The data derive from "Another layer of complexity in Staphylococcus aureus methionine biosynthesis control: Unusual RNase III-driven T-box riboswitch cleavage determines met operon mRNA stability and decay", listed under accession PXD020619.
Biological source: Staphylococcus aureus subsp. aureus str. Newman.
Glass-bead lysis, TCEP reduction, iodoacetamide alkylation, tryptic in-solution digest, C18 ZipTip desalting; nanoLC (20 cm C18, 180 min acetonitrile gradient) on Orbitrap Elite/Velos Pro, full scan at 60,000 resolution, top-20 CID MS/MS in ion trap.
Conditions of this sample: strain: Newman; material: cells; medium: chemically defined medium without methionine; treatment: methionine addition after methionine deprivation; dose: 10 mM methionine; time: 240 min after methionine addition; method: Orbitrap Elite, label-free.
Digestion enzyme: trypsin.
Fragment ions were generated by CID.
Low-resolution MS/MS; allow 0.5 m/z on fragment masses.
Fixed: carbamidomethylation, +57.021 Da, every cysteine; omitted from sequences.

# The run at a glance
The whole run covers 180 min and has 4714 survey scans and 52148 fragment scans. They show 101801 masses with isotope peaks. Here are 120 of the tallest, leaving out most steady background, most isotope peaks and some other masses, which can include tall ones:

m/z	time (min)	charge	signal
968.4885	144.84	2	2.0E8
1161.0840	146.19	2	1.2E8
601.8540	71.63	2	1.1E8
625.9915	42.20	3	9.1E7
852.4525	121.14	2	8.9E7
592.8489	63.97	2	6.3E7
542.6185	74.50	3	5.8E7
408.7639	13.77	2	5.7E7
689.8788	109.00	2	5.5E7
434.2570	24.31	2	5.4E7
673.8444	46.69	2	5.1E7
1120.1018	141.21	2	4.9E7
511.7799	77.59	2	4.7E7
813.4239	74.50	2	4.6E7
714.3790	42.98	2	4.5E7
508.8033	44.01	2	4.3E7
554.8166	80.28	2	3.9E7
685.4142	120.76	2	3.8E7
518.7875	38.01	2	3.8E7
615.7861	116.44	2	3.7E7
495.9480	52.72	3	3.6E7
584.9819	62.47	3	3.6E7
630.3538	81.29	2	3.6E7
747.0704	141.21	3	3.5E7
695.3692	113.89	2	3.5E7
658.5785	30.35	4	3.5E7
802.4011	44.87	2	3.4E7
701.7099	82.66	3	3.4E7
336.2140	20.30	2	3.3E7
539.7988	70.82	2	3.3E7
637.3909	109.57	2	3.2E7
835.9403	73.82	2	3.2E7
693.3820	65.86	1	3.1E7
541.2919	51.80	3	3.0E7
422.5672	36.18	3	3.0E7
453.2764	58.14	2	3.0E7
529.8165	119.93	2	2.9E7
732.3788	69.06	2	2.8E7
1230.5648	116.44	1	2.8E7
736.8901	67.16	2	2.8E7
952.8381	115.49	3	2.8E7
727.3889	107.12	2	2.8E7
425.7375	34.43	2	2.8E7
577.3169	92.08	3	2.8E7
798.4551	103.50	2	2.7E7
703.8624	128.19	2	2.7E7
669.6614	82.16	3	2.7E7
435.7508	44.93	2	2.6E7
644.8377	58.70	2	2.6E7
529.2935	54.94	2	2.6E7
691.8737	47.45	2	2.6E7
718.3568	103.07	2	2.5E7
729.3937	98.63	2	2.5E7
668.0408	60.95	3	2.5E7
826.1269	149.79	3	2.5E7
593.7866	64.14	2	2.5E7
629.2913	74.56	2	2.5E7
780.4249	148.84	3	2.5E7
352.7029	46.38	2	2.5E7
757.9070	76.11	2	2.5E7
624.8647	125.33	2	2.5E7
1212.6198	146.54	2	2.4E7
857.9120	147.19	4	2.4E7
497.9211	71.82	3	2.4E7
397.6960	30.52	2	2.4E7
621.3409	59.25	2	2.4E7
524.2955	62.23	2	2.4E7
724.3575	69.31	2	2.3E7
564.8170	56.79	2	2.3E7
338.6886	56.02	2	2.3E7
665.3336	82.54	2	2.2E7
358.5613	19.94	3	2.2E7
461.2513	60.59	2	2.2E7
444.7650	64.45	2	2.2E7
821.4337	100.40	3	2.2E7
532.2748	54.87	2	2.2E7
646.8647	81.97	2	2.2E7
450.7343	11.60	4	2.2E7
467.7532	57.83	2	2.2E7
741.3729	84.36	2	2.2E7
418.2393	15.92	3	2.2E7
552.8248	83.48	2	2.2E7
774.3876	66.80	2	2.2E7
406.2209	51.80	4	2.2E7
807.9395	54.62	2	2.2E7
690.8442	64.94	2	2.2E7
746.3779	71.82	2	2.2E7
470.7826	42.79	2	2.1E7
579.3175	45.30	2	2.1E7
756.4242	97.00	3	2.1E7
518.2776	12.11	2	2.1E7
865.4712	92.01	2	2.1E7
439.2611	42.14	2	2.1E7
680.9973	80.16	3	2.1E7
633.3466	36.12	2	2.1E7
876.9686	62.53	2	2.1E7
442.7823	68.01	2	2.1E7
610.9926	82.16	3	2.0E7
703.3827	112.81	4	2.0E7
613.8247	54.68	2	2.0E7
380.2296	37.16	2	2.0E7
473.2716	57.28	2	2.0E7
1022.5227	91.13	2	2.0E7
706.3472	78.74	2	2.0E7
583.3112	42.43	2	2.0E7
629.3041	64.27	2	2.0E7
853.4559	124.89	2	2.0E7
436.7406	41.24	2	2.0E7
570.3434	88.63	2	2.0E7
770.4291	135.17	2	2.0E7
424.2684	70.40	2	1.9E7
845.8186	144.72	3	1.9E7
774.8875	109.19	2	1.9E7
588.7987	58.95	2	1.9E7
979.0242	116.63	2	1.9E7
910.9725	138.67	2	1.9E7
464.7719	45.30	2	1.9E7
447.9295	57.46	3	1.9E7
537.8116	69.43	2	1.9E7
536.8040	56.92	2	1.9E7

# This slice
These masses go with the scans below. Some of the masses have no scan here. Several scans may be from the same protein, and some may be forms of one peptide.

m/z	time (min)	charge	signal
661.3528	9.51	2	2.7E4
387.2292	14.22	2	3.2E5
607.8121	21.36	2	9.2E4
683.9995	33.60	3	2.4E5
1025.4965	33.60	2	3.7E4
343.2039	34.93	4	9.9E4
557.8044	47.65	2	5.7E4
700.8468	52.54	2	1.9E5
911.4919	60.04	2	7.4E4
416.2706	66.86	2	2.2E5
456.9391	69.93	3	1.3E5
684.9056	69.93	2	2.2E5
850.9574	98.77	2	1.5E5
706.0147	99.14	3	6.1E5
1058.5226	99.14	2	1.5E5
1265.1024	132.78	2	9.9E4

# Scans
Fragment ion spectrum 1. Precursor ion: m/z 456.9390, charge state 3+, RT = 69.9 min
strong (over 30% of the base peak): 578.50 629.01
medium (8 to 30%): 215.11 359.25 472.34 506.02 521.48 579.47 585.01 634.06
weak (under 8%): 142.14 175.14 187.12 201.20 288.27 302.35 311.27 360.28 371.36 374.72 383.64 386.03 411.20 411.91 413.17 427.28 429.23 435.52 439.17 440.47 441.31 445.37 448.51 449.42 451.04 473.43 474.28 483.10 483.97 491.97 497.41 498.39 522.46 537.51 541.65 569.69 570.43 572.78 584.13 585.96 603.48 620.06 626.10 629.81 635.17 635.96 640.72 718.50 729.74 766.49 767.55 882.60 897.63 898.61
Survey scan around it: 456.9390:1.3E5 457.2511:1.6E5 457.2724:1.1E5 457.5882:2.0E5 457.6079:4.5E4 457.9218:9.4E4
First choice: KPVVINDMIAIR - confident, 99%
Annotation: 472.34 is y4 | 359.25 is y3 | 506.02 is b9^2 | 449.42 is b8^2 | 360.28 is y3 13C | 766.49 is b7 | 897.63 is b8 | 288.27 is y2 | 718.50 is y6

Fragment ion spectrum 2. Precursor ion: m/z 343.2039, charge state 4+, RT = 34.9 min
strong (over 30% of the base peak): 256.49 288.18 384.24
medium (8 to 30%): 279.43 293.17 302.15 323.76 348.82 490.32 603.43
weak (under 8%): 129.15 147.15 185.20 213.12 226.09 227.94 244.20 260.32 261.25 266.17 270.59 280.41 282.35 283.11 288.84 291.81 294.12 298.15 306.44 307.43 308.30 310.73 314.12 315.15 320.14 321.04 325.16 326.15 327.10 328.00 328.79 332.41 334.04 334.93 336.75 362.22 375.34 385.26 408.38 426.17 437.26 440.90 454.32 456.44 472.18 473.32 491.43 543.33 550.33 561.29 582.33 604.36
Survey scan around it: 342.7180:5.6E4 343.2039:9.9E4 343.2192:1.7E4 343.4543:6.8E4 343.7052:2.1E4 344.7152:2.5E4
First choice: FKITIAGGQGHLK - fairly confident, 90%
Annotation: 384.24 is y8^2 | 256.49 is y8^3 | 302.15 is b5^2 | 348.82 is y7^2 | 490.32 is b4 | 603.43 is b5 | 473.32 is b4-NH3 | 320.14 is y6^2 | 454.32 is y4 | 440.90 is y9^2 | 260.32 is y2 | 491.43 is b4 13C | 604.36 is b5 13C

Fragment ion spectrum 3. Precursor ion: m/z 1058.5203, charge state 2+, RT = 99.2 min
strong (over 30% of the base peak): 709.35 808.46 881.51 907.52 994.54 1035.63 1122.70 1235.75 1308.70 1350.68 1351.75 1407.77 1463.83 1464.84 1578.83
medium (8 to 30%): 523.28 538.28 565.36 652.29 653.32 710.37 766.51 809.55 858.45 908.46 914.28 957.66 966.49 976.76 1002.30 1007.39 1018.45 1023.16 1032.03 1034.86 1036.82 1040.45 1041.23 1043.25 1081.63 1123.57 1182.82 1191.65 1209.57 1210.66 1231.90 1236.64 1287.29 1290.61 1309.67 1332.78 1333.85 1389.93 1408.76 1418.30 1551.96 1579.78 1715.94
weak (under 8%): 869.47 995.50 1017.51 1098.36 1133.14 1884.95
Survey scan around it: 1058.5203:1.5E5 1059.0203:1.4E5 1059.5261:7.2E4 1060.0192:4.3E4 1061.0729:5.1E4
First choice: LASEHDIDLSQVVGSGFEGR - confident, 99%
Annotation: 709.35 is y7 | 1350.68 is y13 | 1235.75 is y12 | 808.46 is y8 | 1407.77 is b13 | 1122.70 is y11 | 881.51 is b8 | 1308.70 is b12 | 907.52 is y9 | 1578.83 is y15 | 1035.63 is y10 | 1463.83 is y14 | 994.54 is b9 | 1351.75 is y13 13C | 858.45 is y16^2 | 766.51 is b7 | 1236.64 is y12 13C | 653.32 is b6 | 966.49 is y18^2 or a9 | 1408.76 is b13 13C | 1123.57 is y11 13C | 1036.82 is y10 13C | 710.37 is y7 13C | 652.29 is y6 | 1209.57 is b11 | 1579.78 is y15 13C | 957.66 is y18-H2O^2 | 1002.30 is y19^2 | 1309.67 is b12 13C | 1551.96 is b15 | 538.28 is b5 | 565.36 is y5 | 1290.61 is b12-H2O | 1081.63 is b10 | 1715.94 is y16 | 809.55 is y8 13C | 1332.78 is y13-H2O | 1191.65 is b11-H2O | 1018.45 is y10-NH3 | 908.46 is y9 13C | 1210.66 is b11 13C | 869.47 is b17-H2O^2 | 1017.51 is y10-H2O | 995.50 is b9 13C | 1884.95 is b18

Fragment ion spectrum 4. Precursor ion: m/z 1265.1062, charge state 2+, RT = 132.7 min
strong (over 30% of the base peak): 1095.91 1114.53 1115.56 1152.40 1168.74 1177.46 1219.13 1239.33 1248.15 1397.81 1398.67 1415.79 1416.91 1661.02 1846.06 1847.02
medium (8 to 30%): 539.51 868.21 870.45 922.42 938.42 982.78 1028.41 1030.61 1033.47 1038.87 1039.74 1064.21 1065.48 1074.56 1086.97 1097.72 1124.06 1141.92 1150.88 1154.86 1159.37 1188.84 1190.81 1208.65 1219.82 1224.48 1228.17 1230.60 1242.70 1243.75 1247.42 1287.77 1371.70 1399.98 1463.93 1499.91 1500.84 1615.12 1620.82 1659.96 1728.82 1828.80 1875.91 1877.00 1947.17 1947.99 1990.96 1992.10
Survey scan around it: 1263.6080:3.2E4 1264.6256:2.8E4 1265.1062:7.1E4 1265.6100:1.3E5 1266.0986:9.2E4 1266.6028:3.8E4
First choice: ILGVGVDFNDEKQPFWTENYTG - confident, 99%
Annotation: 1114.53 is y9 | 1415.79 is b13 | 1177.46 is b20^2 | 1115.56 is y9 13C | 1095.91 is b19^2 | 1397.81 is b13-H2O | 1416.91 is b13 13C | 1152.40 is y20^2 | 1846.06 is b16 | 1661.02 is b15 13C | 1030.61 is b10 | 1659.96 is b15 | 1877.00 is y15 13C | 938.42 is y15^2 | 1499.91 is y12 | 1242.70 is y10 | 1875.91 is y15 | 1992.10 is y16 13C | 1990.96 is y16 | 870.45 is y7 | 1287.77 is b12 | 1208.65 is y21^2 | 1947.17 is b17 | 1947.99 is b17 13C | 1728.82 is y14 | 1500.84 is y12 13C | 1243.75 is y10 13C | 539.51 is b6

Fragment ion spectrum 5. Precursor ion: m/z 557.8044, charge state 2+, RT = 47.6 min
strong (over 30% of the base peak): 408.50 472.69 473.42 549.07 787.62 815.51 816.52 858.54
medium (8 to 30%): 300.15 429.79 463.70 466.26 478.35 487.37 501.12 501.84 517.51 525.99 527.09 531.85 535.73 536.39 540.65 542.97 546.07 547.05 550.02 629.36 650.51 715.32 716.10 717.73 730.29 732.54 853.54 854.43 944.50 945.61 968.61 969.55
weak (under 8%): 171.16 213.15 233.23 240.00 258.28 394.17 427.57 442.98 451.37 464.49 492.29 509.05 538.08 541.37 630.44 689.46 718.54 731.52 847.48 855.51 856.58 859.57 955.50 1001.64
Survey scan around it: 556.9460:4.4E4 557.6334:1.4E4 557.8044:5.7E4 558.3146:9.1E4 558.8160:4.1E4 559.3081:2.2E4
First choice: LGEPETEIVK - leaning, 75% or something else - doubtful, 25%
Annotation: 549.07 is precursor-H2O^2 | 815.51 is y7 | 472.69 is y8^2 | 816.52 is y7 13C | 408.50 is y7^2 | 300.15 is b3 | 968.61 is b9 | 944.50 is y8 | 1001.64 is y9 | 171.16 is b2

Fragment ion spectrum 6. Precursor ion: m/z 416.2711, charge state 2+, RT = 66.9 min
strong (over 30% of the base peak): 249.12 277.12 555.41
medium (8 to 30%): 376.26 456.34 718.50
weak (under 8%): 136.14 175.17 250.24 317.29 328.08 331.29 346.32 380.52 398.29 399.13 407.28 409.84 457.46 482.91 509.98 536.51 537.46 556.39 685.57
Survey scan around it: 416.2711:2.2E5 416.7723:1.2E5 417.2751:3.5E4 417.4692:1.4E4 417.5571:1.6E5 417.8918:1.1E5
First choice: LYVPVIK - confident, 98%
Annotation: 555.41 is y5 | 249.12 is a2 | 277.12 is b2 | 456.34 is y4 | 718.50 is y6 | 376.26 is b3 | 136.14 is immonium Y | 556.39 is y5 13C | 537.46 is y5-H2O | 457.46 is y4 13C

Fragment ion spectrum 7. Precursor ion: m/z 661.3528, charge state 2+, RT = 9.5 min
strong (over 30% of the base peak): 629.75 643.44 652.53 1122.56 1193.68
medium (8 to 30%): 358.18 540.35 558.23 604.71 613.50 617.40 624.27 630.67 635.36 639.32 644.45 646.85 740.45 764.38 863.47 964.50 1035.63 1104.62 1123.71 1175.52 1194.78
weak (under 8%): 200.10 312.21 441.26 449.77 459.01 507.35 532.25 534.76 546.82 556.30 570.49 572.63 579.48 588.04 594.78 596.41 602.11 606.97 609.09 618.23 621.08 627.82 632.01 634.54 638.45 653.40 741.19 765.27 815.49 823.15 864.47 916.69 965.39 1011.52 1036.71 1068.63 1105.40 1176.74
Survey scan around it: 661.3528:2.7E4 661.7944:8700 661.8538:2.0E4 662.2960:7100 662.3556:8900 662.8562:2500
First choice: KASATVEQTSTAK - confident, 99%
Annotation: 652.53 is precursor-H2O^2 | 1193.68 is y12 | 1122.56 is y11 | 863.47 is y8 | 764.38 is y7 | 964.50 is y9 | 1194.78 is y12 13C | 558.23 is b6 | 1035.63 is y10 | 1175.52 is b12 | 635.36 is y6 | 1104.62 is b11 | 1123.71 is y11 13C | 617.40 is y6-H2O | 540.35 is b6-H2O | 358.18 is b4 | 864.47 is y8 13C | 441.26 is b5-H2O | 507.35 is y5 | 765.27 is y7 13C | 815.49 is b8 | 965.39 is y9 13C | 1036.71 is y10 13C

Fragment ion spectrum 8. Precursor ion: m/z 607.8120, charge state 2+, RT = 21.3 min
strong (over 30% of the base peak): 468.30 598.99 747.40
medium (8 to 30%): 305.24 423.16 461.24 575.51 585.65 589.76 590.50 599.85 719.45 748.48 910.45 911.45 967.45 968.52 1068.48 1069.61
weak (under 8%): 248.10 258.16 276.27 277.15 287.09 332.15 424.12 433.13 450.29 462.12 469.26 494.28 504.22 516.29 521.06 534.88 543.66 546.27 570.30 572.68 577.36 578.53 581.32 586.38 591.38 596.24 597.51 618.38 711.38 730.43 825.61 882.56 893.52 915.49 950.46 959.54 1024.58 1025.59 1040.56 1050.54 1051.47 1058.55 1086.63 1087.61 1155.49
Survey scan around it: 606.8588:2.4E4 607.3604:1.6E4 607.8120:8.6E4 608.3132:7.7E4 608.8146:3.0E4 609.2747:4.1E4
First choice: RVTFNEYGTK - confident, 99%
Annotation: 598.99 is precursor-H2O^2 | 747.40 is b6 | 468.30 is y4 | 1068.48 is b9 | 967.45 is b8 | 910.45 is b7 | 748.48 is b6 13C | 968.52 is b8 13C | 305.24 is y3 | 719.45 is a6 | 911.45 is b7 13C | 1069.61 is b9 13C | 469.26 is y4 13C | 618.38 is b5 | 248.10 is y2 | 959.54 is y8 | 730.43 is b6-NH3 | 893.52 is b7-NH3 | 504.22 is b4 | 1051.47 is b9-NH3 | 1058.55 is y9 | 450.29 is y4-H2O | 1050.54 is b9-H2O | 711.38 is y6 | 950.46 is b8-NH3

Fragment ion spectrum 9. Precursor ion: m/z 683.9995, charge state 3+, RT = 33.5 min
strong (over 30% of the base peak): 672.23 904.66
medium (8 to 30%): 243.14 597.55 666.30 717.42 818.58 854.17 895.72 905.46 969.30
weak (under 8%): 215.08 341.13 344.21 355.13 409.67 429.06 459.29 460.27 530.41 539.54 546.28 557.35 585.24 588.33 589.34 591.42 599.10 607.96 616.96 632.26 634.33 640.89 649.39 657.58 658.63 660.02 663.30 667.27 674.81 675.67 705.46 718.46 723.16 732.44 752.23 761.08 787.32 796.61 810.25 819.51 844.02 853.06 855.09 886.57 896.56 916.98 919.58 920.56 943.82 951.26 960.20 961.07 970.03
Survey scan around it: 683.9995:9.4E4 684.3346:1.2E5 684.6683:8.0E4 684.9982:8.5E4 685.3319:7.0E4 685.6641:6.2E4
First choice: IETADEKTNETTEEIQAK - confident, 99%
Annotation: 904.66 is y16^2 | 818.58 is y14^2 or y7 | 854.17 is y15^2 | 969.30 is y17^2 | 895.72 is y16-H2O^2 | 243.14 is b2 | 717.42 is y6 | 761.08 is y13^2 | 919.58 is y8 | 588.33 is y5 | 215.08 is a2 | 616.96 is b11^2 | 459.29 is y4 | 796.61 is b14^2 | 632.26 is y11^2 | 718.46 is y6 13C | 920.56 is y8 13C | 589.34 is y5 13C

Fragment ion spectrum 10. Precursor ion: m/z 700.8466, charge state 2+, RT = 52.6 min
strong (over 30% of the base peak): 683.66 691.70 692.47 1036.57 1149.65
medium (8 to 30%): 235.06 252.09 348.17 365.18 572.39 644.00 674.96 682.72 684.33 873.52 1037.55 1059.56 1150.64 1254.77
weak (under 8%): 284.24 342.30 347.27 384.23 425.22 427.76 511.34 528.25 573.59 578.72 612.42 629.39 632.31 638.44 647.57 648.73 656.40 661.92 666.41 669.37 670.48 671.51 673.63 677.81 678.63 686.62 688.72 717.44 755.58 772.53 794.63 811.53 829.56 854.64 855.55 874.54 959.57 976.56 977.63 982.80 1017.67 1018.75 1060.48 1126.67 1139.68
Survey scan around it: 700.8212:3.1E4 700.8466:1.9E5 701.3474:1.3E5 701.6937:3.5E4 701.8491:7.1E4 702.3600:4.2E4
First choice: NHIYTTVFYDK - confident, 99%
Annotation: 1036.57 is y8 | 1149.65 is y9 | 691.70 is precursor-H2O^2 | 365.18 is b3 | 1037.55 is y8 13C | 252.09 is b2 | 644.00 is y10^2 | 1150.64 is y9 13C | 235.06 is b2-NH3 | 873.52 is y7 | 572.39 is y4 | 348.17 is b3-NH3 | 1254.77 is b10 | 811.53 is b7-H2O | 772.53 is y6 | 976.56 is b8 | 528.25 is b4 | 425.22 is y3 | 1139.68 is b9 | 829.56 is b7 | 977.63 is b8 13C | 347.27 is b3-H2O | 959.57 is b8-NH3 | 874.54 is y7 13C | 629.39 is b5 | 612.42 is b5-NH3 | 511.34 is b4-NH3

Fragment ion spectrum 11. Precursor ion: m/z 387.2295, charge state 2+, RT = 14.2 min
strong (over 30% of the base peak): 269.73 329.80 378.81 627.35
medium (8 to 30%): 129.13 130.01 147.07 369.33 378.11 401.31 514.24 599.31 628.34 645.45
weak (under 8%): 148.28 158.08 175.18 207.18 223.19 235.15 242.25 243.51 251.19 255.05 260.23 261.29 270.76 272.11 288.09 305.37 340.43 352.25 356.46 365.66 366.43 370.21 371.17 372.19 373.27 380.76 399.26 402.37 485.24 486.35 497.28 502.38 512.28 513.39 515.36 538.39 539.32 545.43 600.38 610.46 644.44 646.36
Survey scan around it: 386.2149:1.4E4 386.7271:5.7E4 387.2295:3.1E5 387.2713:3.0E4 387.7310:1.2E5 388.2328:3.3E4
First choice: AGASNIIK - tentative, 55% or DKQAAIK - doubtful, 5% or something else - tentative, 40%
The evidence is split between these peptides.
Annotation (first sequence): 627.35 is b7 | 514.24 is b6 | 378.11 is precursor-H2O^2 | 147.07 is y1 | 130.01 is y1-NH3 | 401.31 is b5 | 129.13 is b2 | 645.45 is y6 | 373.27 is y3 | 260.23 is y2 | 515.36 is b6 13C | 242.25 is y2-H2O | 402.37 is b5 13C | 646.36 is y6 13C

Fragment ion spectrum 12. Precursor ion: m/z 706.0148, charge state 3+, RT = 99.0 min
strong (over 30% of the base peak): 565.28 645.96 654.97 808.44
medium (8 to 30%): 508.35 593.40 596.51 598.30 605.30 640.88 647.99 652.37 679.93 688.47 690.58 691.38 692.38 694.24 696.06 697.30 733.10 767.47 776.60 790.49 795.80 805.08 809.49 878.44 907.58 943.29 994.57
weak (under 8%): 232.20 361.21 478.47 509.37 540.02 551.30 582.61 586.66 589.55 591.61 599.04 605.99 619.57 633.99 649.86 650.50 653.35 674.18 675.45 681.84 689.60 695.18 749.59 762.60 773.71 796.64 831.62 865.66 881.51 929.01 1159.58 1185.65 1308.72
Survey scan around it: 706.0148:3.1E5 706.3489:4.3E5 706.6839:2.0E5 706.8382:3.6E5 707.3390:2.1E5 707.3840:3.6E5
The same neutral mass as scan 3, in a different charge state and at about the same time. Recurring here: that scan's b6, b8, b9, b12, y5, y6, y8 and y9.
First choice: LASEHDIDLSQVVGSGFEGR - confident, 99%
Annotation: 654.97 is b12^2 | 808.44 is y8 | 565.28 is y5 | 645.96 is b12-H2O^2 | 652.37 is y6 | 776.60 is b15^2 | 733.10 is b14^2 | 596.51 is b11-H2O^2 | 605.30 is b11^2 | 809.49 is y8 13C | 878.44 is b17^2 | 767.47 is b15-H2O^2 | 508.35 is y4 | 943.29 is b18^2 | 691.38 is y7-H2O | 994.57 is b9 | 805.08 is b16^2 | 907.58 is y9 | 881.51 is b8 | 653.35 is b6 | 232.20 is y2 | 1308.72 is b12 | 361.21 is y3

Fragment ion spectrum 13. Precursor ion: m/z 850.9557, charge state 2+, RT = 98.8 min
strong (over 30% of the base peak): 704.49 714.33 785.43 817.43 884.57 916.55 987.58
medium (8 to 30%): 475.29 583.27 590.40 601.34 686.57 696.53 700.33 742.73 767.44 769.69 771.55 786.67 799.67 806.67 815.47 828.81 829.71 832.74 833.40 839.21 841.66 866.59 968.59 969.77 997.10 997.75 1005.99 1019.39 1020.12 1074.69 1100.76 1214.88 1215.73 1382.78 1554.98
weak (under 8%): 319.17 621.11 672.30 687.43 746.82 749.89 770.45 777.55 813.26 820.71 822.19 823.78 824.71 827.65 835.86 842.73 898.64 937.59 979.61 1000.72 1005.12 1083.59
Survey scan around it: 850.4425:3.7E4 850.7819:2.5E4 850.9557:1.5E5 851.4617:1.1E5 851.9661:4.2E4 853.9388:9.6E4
First choice: not identified

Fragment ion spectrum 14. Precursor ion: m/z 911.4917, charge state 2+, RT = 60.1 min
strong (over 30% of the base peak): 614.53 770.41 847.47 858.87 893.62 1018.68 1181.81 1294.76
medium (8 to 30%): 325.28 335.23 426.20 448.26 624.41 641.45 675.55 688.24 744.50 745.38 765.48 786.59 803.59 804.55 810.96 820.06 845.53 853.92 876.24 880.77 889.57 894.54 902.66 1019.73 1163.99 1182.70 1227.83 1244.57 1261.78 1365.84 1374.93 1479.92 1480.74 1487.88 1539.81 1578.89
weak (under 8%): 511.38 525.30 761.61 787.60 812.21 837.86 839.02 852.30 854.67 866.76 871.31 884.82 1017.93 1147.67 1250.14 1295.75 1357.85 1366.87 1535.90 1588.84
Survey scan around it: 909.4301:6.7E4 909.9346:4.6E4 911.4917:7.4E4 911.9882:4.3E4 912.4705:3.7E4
First choice: DKVNALYTNQNIITSK - tentative, 50% or DKVNAIYTNQNIITSK - tentative, 50%
The sequence fits with Ile and with Leu.
Annotation (first sequence): 1181.81 is y10 | 1018.68 is y9 | 1294.76 is y11 | 1479.92 is y13 | 804.55 is b7 | 1019.73 is y9 13C | 1182.70 is y10 13C | 641.45 is b6 | 1487.88 is b13 | 1374.93 is b12 | 744.50 is b13^2 | 335.23 is y3 | 1365.84 is y12 | 902.66 is precursor-H2O^2 | 448.26 is y4 | 1578.89 is y14 | 1480.74 is y13 13C | 803.59 is y7 | 1261.78 is b11 | 786.59 is y7-NH3 or b7-H2O | 675.55 is y6 | 624.41 is b6-NH3 | 325.28 is b3-H2O | 1147.67 is b10 | 511.38 is b5-NH3 | 1366.87 is y12 13C | 1588.84 is b14 | 1357.85 is b12-NH3 | 1295.75 is y11 13C

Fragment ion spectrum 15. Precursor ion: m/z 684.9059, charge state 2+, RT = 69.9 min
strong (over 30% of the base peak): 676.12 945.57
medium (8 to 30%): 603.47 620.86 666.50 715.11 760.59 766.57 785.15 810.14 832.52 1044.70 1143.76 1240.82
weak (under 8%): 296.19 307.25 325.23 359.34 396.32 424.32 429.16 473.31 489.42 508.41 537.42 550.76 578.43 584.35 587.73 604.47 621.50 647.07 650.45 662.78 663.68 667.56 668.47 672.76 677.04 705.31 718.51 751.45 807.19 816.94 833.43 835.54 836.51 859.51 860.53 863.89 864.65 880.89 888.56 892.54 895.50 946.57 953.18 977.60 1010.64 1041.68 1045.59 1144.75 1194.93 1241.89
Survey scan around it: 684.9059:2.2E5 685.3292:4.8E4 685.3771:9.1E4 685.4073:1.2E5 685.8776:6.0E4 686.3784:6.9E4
Same neutral mass as scan 1, at another charge and at about the same time. Shared peaks include scan 1's b7, y3 and y6.
First choice: KPVVINDMIAIR - confident, 99%
Annotation: 676.12 is precursor-H2O^2 | 945.57 is y8 | 1044.70 is y9 | 832.52 is y7 | 620.86 is y11^2 | 1240.82 is y11 | 1143.76 is y10 | 603.47 is y5 | 766.57 is b7 | 537.42 is b5 | 1045.59 is y9 13C | 718.51 is y6 | 424.32 is b4 | 307.25 is b3-H2O | 946.57 is y8 13C | 833.43 is y7 13C | 473.31 is y8^2 | 359.34 is y3 | 1241.89 is y11 13C | 1010.64 is b9 | 325.23 is b3 | 396.32 is a4 | 1144.75 is y10 13C | 1194.93 is b11

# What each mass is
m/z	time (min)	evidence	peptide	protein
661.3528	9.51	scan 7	KASATVEQTSTAK	Dihydrolipoamide acetyltransferase component of pyruvate dehydrogenase complex (A0A0H3K8P0)
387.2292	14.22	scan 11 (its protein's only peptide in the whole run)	AGASNIIK (uncertain)	Phage terminase small subunit (A0A0E7WVJ1), if the peptide is right (rests on one peptide)
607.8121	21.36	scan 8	RVTFNEYGTK	Uncharacterized protein (A0A0H3KG93)
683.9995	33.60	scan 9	IETADEKTNETTEEIQAK	Dihydrolipoamide acetyltransferase component of pyruvate dehydrogenase complex (A0A0H3K8P0)
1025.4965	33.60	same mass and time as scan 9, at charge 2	IETADEKTNETTEEIQAK	Dihydrolipoamide acetyltransferase component of pyruvate dehydrogenase complex (A0A0H3K8P0)
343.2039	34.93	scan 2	FKITIAGGQGHLK	Aminotransferase, class V (A0A0H3K8Z8)
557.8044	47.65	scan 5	LGEPETEIVK (uncertain)	Uncharacterized protein (A0A0H3KG93), if the peptide is right
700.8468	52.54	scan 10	NHIYTTVFYDK	Uncharacterized protein (A0A0H3KG93)
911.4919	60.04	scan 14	DKVNALYTNQNIITSK (I or L uncertain)	Uncharacterized protein (A0A0H3KG93)
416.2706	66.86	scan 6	LYVPVIK	Dihydrolipoamide acetyltransferase component of pyruvate dehydrogenase complex (A0A0H3K8P0)
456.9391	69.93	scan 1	KPVVINDMIAIR	Dihydrolipoamide acetyltransferase component of pyruvate dehydrogenase complex (A0A0H3K8P0)
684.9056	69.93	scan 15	KPVVINDMIAIR	Dihydrolipoamide acetyltransferase component of pyruvate dehydrogenase complex (A0A0H3K8P0)
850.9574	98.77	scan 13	unlabelled	-
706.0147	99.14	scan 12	LASEHDIDLSQVVGSGFEGR	Dihydrolipoamide acetyltransferase component of pyruvate dehydrogenase complex (A0A0H3K8P0)
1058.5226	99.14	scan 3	LASEHDIDLSQVVGSGFEGR	Dihydrolipoamide acetyltransferase component of pyruvate dehydrogenase complex (A0A0H3K8P0)
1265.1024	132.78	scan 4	ILGVGVDFNDEKQPFWTENYTG	Uncharacterized protein (A0A0H3KG93)

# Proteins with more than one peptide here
- Scans 1, 3, 6, 7, 9, 12 and 15: 5 peptides of Dihydrolipoamide acetyltransferase component of pyruvate dehydrogenase complex (NWMN_1421, A0A0H3K8P0). These scans cover residues 74-91, 102-114, 131-150, 297-303 and 372-383 of its 424 residues.
- Scans 4, 8, 10 and 14: 4 peptides of Uncharacterized protein (NWMN_1250, A0A0H3KG93). These scans cover residues 32-41, 61-76, 119-129 and 266-287 of its 287 residues. Scan 5 may belong here too.